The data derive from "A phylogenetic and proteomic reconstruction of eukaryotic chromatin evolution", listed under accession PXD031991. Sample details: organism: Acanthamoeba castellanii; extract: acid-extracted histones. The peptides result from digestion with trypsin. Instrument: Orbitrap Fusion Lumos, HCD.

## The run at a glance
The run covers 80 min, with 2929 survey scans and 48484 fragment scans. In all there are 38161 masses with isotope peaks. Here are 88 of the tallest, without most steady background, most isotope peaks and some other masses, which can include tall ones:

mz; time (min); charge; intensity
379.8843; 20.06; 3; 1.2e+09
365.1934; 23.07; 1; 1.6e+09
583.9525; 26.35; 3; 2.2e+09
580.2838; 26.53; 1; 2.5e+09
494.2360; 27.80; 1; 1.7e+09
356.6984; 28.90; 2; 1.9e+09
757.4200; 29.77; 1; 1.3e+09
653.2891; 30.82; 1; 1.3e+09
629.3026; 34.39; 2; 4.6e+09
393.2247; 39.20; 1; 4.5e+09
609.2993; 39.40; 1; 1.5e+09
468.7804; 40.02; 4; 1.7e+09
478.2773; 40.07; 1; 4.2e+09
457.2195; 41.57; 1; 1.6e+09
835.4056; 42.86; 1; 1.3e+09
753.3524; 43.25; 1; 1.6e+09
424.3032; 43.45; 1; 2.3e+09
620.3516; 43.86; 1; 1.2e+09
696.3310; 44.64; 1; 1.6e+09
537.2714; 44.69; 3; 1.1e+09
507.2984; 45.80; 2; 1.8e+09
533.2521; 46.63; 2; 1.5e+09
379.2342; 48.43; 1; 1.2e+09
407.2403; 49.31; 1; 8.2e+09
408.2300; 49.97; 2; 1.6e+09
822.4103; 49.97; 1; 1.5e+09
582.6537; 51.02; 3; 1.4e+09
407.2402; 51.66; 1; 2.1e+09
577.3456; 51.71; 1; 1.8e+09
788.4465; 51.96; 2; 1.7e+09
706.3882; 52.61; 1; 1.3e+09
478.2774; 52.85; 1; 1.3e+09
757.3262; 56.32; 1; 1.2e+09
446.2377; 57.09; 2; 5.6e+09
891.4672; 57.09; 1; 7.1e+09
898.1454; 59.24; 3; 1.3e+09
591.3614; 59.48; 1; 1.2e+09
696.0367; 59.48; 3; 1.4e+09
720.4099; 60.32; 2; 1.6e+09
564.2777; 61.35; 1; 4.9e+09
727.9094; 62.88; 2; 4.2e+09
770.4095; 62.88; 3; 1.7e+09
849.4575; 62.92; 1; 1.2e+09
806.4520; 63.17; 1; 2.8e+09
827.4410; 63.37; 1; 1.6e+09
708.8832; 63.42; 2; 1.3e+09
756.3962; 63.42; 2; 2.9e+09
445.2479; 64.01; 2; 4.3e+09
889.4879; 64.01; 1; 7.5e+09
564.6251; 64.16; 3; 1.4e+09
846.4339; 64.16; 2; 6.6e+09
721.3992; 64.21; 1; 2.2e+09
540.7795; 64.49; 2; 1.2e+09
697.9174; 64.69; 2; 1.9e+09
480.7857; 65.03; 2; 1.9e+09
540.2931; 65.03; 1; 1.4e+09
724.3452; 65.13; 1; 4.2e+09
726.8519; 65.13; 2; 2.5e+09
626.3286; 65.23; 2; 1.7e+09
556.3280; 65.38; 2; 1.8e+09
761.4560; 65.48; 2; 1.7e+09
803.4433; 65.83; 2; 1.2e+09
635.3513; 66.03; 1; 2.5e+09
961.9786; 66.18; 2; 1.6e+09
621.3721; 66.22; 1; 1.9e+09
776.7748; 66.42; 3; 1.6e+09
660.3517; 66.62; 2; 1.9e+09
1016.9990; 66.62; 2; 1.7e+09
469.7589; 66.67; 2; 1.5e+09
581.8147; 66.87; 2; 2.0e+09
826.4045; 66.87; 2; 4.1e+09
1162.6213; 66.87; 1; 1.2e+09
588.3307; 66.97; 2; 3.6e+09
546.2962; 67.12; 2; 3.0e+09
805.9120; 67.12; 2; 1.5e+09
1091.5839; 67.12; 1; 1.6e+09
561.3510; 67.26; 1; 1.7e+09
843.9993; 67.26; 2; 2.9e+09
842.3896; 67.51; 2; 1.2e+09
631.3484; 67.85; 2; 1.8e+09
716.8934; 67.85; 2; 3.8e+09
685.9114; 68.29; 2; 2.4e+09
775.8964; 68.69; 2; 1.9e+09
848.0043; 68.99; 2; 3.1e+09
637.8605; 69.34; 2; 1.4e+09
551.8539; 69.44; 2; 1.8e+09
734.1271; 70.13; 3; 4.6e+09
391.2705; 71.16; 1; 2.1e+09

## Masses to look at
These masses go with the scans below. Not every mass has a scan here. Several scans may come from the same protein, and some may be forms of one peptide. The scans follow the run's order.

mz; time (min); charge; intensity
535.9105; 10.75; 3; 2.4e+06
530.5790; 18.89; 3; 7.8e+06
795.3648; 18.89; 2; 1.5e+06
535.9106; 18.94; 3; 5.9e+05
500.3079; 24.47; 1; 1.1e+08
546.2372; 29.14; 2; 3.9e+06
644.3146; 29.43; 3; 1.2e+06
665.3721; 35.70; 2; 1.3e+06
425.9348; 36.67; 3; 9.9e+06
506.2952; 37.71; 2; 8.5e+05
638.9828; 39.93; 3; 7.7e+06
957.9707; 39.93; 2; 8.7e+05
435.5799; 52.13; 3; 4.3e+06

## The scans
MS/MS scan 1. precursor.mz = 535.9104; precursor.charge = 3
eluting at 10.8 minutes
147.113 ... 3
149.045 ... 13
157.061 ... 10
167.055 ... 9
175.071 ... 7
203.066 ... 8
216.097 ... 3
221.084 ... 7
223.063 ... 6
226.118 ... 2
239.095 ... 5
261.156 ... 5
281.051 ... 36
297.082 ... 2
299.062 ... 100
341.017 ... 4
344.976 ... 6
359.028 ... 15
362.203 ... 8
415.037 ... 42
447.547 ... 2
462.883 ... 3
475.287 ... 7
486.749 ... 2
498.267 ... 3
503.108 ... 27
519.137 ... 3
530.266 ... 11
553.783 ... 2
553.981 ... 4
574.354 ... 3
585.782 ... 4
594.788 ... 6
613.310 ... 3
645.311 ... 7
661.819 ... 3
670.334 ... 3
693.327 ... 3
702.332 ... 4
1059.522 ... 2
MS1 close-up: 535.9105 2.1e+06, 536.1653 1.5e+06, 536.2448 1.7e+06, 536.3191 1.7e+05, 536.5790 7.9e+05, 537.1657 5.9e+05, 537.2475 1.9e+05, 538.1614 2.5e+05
Rank 1: SDNTESM[+15.9949]NHVITNK (prob. 0.98)
Marked peaks: 530.266 is y9++, 362.203 is y3, 203.066 is b2, 645.311 is y11++, 175.071 is a2, 475.287 is y4, 594.788 is y10++, 261.156 is y2, 585.782 is y10-H2O++, 702.332 is y12++, 498.267 is y9-CH4SO++, 693.327 is y12-H2O++, 574.354 is y5, 613.310 is y11-CH4SO++, 670.334 is y12-CH4SO++, 147.113 is y1, 486.749 is y8++, 1059.522 is y9

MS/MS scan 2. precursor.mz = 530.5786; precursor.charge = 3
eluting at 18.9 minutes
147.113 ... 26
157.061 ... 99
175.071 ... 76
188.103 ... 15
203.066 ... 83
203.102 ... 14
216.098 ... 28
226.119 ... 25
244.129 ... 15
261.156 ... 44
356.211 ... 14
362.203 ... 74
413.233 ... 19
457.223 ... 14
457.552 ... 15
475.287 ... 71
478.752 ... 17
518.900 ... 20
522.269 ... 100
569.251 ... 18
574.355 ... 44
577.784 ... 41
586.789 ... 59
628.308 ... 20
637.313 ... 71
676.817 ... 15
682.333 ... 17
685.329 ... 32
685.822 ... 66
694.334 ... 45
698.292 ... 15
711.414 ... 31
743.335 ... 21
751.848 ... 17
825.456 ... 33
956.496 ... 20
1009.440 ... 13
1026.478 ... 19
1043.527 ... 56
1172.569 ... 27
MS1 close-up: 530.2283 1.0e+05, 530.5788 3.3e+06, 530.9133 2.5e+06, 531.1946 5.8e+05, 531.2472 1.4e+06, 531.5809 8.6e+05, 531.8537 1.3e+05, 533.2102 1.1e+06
Compared with scan 1, this peptide measures about 16.00 Da lighter. Recurring here: scan 1's b2, y1, y2, y3, y4 and y5. Moved by the same mass, divided by the ion's charge: scan 1's y8++ to 478.752, y9 to 1043.527, y9++ to 522.269, y10++ to 586.789, y11++ to 637.313.
Rank 1: SDNTESMNHVITNK (prob. 0.99)
Marked peaks: 522.269 is y9++, 203.066 is b2, 175.071 is a2, 362.203 is y3, 637.313 is y11++, 475.287 is y4, 685.822 is y12-NH3++, 586.789 is y10++, 1043.527 is y9, 694.334 is y12++, 574.355 is y5, 261.156 is y2, 577.784 is y10-H2O++, 825.456 is y7, 685.329 is y12-H2O++, 711.414 is y6, 216.098 is NT internal, 1172.569 is y10, 147.113 is y1, 743.335 is y13-NH3++, 956.496 is y8, 628.308 is y11-H2O++, 413.233 is y7++, 751.848 is y13++, 478.752 is y8++, 244.129 is y2-NH3, 188.103 is NT-CO internal, 356.211 is y6++

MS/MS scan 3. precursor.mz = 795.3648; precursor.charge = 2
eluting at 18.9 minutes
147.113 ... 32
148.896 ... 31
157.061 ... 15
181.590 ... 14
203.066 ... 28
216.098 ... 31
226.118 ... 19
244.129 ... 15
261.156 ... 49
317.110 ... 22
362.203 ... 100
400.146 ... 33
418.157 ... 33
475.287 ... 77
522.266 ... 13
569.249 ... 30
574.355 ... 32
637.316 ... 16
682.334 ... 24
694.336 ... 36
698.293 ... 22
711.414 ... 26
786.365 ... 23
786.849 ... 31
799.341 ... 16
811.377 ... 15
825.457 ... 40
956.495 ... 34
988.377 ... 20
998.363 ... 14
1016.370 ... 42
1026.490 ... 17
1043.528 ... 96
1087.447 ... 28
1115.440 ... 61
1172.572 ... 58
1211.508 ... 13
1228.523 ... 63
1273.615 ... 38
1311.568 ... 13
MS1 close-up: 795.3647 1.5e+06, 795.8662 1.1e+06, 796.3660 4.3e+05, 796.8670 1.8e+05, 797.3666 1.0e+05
Same neutral mass as scan 2, at another charge and at about the same time. Shared peaks include scan 2's y6, y7, y8, y9, y9++, y10, y11++ and y12++.
Rank 1: SDNTESMNHVITNK (prob. 0.99)
Marked peaks: 362.203 is y3, 1043.528 is y9, 475.287 is y4, 1228.523 is b11, 1115.440 is b10, 1172.572 is y10, 261.156 is y2, 1016.370 is b9, 825.457 is y7, 1273.615 is y11, 694.336 is y12++, 956.495 is y8, 400.146 is b4-H2O, 418.157 is b4, 147.113 is y1, 574.355 is y5, 216.098 is NT internal, 786.849 is p-NH3++, 203.066 is b2, 1087.447 is a10, 711.414 is y6, 786.365 is p-H2O++, 317.110 is b3, 988.377 is a9, 637.316 is y11++, 244.129 is y2-NH3, 998.363 is b9-H2O, 522.266 is y9++, 1311.568 is b12-H2O, 1211.508 is b11-NH3

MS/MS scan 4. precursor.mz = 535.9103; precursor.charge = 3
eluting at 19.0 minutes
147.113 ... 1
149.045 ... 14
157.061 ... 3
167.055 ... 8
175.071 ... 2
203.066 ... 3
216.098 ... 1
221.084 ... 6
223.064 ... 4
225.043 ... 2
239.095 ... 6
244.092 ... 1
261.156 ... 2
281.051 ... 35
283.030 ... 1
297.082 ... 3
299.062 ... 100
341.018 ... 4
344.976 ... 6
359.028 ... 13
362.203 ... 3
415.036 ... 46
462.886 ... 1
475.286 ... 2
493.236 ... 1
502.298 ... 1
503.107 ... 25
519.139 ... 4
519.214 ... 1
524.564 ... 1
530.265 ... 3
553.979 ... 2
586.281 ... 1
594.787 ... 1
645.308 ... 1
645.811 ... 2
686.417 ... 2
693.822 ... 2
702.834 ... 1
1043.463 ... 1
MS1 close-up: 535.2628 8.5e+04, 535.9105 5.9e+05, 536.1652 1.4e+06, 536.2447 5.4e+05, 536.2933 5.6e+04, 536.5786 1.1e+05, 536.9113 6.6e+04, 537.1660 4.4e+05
Same precursor as scan 1, but 8 min later. Shared peaks include scan 1's b2, y1, y2, y3, y4, y9++, y10++ and y11++.
Rank 1: SDNTESM[+15.9949]NHVITNK (prob. 0.90)
Marked peaks: 362.203 is y3, 203.066 is b2, 530.265 is y9++, 175.071 is a2, 693.822 is y12-NH3++, 261.156 is y2, 475.286 is y4, 645.811 is y11++ M+1, 594.787 is y10++, 147.113 is y1, 645.308 is y11++

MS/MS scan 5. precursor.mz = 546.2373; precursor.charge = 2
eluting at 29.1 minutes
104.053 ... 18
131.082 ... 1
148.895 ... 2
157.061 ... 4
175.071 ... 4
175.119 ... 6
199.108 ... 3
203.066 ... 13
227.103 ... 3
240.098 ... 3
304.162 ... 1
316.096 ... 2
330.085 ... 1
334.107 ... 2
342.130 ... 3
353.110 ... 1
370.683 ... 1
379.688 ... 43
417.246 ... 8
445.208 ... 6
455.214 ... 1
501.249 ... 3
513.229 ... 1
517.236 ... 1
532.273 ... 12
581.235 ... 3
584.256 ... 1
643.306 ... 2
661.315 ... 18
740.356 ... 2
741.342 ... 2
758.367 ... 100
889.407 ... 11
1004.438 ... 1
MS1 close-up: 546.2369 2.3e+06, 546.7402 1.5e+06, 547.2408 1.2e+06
Rank 1: SDMPEDLER (prob. 0.99)
Marked peaks: 758.367 is y6, 379.688 is y6++, 104.053 is M immonium, 661.315 is y5, 203.066 is b2, 532.273 is y4, 889.407 is y7, 417.246 is y3, 175.119 is y1, 445.208 is y7++, 175.071 is a2, 199.108 is PE-CO internal, 342.130 is PED internal, 227.103 is PE internal, 741.342 is y6-NH3, 316.096 is b3-H2O, 334.107 is b3, 740.356 is y6-H2O, 643.306 is y5-H2O, 370.683 is y6-H2O++, 304.162 is y2, 584.256 is PEDLE internal, 455.214 is PEDL internal, 1004.438 is y8

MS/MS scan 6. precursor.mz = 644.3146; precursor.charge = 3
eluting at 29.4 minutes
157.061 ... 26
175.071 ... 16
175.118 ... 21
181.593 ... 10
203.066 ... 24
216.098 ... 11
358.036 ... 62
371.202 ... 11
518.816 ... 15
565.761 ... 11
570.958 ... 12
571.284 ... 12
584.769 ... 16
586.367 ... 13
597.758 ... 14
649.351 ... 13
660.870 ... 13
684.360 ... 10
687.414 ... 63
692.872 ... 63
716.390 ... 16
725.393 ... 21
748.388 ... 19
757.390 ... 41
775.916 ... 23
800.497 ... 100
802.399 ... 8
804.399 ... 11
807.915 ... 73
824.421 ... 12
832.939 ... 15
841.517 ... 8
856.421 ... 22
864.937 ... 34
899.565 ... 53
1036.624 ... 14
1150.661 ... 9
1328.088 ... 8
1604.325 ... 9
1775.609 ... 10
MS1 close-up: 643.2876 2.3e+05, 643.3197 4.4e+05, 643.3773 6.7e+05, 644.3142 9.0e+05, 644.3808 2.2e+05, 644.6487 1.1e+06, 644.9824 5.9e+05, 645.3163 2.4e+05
Compared with scan 1, the neutral mass is about 325.21 Da heavier. Recurring here: that scan's b2. Shifted by that mass, divided by the ion's charge: that scan's y2 to 586.367 (y4 here), y3 to 687.414 (y5 here), y4 to 800.497 (y6 here), y5 to 899.565 (y7 here), y8++ to 649.351 (y10++ here).
Rank 1: SDNTESM[+15.9949]NHVITNK[+56.0262]IR (prob. 0.85)
Marked peaks: 800.497 is y6, 807.915 is y13++, 687.414 is y5, 692.872 is y11++, 899.565 is y7, 757.390 is y12++, 864.937 is y14++, 203.066 is b2, 775.916 is y13-CH4SO++, 856.421 is y14-NH3++, 175.118 is y1, 725.393 is y12-CH4SO++, 748.388 is y12-H2O++, 175.071 is a2, 832.939 is y14-CH4SO++, 518.816 is y8++, 1036.624 is y8, 649.351 is y10++, 660.870 is y11-CH4SO++, 586.367 is y4, 216.098 is NT internal, 684.360 is y11-NH3++, 1150.661 is y9

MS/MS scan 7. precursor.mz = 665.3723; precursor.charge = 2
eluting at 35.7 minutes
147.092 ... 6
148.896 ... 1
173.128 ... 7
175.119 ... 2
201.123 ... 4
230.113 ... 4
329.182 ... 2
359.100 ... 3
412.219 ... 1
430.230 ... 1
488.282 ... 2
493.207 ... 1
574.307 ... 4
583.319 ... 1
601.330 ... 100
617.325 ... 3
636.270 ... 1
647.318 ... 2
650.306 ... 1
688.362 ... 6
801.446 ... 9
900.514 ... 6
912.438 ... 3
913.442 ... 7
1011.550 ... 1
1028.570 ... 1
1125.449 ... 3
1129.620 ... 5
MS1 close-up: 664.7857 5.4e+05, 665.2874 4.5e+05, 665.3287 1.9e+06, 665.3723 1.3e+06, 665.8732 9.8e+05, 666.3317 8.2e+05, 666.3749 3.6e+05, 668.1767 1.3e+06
Rank 1: TVTQVLAENNIK (prob. 0.99)
Marked peaks: 801.446 is y7, 173.128 is a2, 900.514 is y8, 688.362 is y6, 1129.620 is y10, 201.123 is b2, 617.325 is y5, 329.182 is VTQ internal, 488.282 is y4, 412.219 is b4-H2O, 1028.570 is y9, 430.230 is b4, 1011.550 is y9-NH3

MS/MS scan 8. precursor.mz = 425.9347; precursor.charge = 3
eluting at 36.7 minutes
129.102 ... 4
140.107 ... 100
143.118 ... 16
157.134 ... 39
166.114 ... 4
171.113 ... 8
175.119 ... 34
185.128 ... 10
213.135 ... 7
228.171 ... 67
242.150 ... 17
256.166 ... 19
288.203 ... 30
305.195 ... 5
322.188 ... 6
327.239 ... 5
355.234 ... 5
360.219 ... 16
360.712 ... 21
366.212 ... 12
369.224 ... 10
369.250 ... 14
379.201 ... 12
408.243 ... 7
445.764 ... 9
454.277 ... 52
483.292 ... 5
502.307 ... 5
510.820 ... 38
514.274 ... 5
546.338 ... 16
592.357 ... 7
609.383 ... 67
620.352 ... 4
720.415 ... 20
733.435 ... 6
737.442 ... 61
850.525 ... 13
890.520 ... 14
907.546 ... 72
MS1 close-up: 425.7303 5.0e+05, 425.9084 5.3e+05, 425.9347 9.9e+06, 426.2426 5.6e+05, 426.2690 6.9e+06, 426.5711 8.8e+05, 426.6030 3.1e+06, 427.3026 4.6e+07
Rank 1: K[+56.0262]ALGLQK[+56.0262]HLR (prob. 0.55) / [+56.0262]-KALGLQK[+56.0262]HLR (prob. 0.30)
Too few site-determining ions to place the modification firmly.
Marked peaks, taking the likeliest candidate: 907.546 is y7, 228.171 is a2, 609.383 is y4, 737.442 is y5, 454.277 is y7++, 157.134 is a1, 510.820 is y8++, 175.119 is y1, 288.203 is y2, 360.712 is y5-NH3++, 720.415 is y5-NH3, 256.166 is b2, 242.150 is LQ internal, 143.118 is LG-CO internal, 546.338 is y9++, 890.520 is y7-NH3, 369.250 is b3, 850.525 is y6, 185.128 is b3++, 369.224 is y5++, 445.764 is y7-NH3++, 171.113 is LG internal, 213.135 is y3++, 592.357 is y4-NH3, 322.188 is K[+56.0262]H internal, 305.195 is y4++, 502.307 is y8-NH3++, 483.292 is GLQK[+56.0262] internal, 355.234 is ALGL internal

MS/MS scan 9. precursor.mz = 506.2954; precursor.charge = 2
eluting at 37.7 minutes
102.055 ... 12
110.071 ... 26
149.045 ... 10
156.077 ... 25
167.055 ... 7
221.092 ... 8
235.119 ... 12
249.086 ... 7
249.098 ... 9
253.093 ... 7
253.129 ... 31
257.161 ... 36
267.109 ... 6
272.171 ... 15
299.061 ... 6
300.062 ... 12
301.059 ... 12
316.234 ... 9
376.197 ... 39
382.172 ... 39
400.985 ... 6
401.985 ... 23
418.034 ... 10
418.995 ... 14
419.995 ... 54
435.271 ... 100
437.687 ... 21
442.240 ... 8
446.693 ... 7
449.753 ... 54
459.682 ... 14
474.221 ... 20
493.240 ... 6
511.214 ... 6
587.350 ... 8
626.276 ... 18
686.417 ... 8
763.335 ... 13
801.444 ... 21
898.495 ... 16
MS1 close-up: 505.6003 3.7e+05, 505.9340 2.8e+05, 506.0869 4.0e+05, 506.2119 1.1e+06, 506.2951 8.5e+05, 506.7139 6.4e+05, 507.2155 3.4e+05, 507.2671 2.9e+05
Rank 1: LPDVK[+56.0262]EVR (prob. 0.85)
Marked peaks: 449.753 is y7++, 257.161 is y2-NH3, 801.444 is y6, 898.495 is y7, 102.055 is E immonium, 587.350 is y4, 686.417 is y5

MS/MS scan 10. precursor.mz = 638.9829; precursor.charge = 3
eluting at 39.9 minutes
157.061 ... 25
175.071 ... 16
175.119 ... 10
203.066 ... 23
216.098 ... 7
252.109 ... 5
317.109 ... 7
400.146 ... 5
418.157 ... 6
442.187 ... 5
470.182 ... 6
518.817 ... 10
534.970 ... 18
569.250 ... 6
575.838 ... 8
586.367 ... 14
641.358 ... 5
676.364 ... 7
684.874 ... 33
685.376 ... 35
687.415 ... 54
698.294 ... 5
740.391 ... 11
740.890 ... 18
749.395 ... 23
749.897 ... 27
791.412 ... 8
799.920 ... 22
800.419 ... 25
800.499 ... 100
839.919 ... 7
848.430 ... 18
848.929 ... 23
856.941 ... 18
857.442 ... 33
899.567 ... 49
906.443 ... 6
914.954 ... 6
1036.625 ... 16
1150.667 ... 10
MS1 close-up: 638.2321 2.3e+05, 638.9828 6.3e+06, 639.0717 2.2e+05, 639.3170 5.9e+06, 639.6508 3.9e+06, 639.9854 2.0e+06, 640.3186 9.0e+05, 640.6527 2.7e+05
Compared with scan 6, this peptide measures about 16.00 Da lighter. Recurring here: that scan's y1, y4, y5, y6, y7, y8, y8++ and y9. Shifted by that mass, divided by the ion's charge: scan 6's y10++ to 641.358, y11++ to 684.874, y12++ to 749.395, y13++ to 799.920, y14++ to 856.941.
Rank 1: SDNTESMNHVITNK[+56.0262]IR (prob. 0.85)
Marked peaks: 800.499 is y6, 687.415 is y5, 899.567 is y7, 685.376 is y11++ M+1, 684.874 is y11++, 857.442 is y14++ M+1, 749.897 is y12++ M+1, 800.419 is y13++ M+1, 749.395 is y12++, 203.066 is b2, 848.929 is y14-NH3++ M+1, 799.920 is y13++, 740.890 is y12-H2O++ M+1, 856.941 is y14++, 848.430 is y14-NH3++, 175.071 is a2, 1036.625 is y8, 586.367 is y4, 740.391 is y12-H2O++, 175.119 is y1, 518.817 is y8++, 1150.667 is y9, 791.412 is y13-NH3++, 575.838 is y9++, 676.364 is y11-NH3++, 216.098 is NT internal, 317.109 is b3, 470.182 is SMNH internal, 418.157 is b4, 400.146 is b4-H2O, 252.109 is NH internal, 641.358 is y10++

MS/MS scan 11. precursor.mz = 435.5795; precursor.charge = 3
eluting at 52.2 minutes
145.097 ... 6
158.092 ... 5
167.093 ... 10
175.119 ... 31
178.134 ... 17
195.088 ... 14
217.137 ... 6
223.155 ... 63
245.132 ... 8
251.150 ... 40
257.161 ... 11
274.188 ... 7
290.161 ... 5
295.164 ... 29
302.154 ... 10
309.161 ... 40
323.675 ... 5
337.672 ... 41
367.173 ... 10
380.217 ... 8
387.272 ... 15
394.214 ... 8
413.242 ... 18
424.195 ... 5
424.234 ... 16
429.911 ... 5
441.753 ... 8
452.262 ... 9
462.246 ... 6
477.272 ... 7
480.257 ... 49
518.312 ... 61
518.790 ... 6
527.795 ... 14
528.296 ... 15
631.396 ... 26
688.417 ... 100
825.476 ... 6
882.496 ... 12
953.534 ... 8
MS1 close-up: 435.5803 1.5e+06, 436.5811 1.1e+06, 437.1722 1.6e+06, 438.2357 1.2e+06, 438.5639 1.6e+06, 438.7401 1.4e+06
Rank 1: HITAGHGIMLVR (prob. 0.99)
Marked peaks: 688.417 is y6, 223.155 is a2, 518.312 is y4, 480.257 is b5, 337.672 is b7++, 309.161 is b6++, 251.150 is b2, 175.119 is y1, 631.396 is y5, 413.242 is y7++, 387.272 is y3, 528.296 is y10++ M+1, 527.795 is y10++, 195.088 is GH internal, 882.496 is y8, 257.161 is y2-NH3, 367.173 is TAGH internal, 167.093 is GH-CO internal, 302.154 is GIM internal, 452.262 is a5, 953.534 is y9, 441.753 is y8++, 245.132 is IM internal, 394.214 is b8++, 477.272 is y9++, 274.188 is y2, 825.476 is y7, 518.790 is y10-H2O++, 217.137 is IM-CO internal, 462.246 is b5-H2O, 158.092 is y1-NH3

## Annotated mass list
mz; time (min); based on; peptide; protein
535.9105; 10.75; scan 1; SDNTESM[+15.9949]NHVITNK; Putative transcriptional regulator, AsnC family (A0A060HW21)
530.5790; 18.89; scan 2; SDNTESMNHVITNK; Putative transcriptional regulator, AsnC family (A0A060HW21)
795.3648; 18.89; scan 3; SDNTESMNHVITNK; Putative transcriptional regulator, AsnC family (A0A060HW21)
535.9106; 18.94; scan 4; SDNTESM[+15.9949]NHVITNK; Putative transcriptional regulator, AsnC family (A0A060HW21)
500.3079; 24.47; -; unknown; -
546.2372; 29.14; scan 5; SDMPEDLER; rps15p
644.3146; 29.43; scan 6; SDNTESM[+15.9949]NHVITNK[+56.0262]IR; Putative transcriptional regulator, AsnC family (A0A060HW21)
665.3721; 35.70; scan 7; TVTQVLAENNIK; rps15p
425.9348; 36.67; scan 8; K[+56.0262]ALGLQK[+56.0262]HLR (site uncertain); rps15p
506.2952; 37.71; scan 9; LPDVK[+56.0262]EVR; Putative transcriptional regulator, AsnC family (A0A060HW21)
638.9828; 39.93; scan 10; SDNTESMNHVITNK[+56.0262]IR; Putative transcriptional regulator, AsnC family (A0A060HW21)
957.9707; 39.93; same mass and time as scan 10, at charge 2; SDNTESMNHVITNK[+56.0262]IR; Putative transcriptional regulator, AsnC family (A0A060HW21)
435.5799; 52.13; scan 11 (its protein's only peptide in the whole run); HITAGHGIMLVR; rpl24e (rests on one peptide)

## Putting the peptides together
- Scans 1, 2, 3, 4, 6, 9 and 10: 3 peptides of Putative transcriptional regulator, AsnC family (NVIE_029540, A0A060HW21, Nitrososphaera viennensis). These scans cover residues 25-32 and 46-61 of its 82 residues.
- Scans 5, 7 and 8: 3 peptides of Small ribosomal subunit protein uS15 (rps15p, A0A060HM48, Nitrososphaera viennensis). These scans cover residues 70-90 and 94-103 of its 149 residues.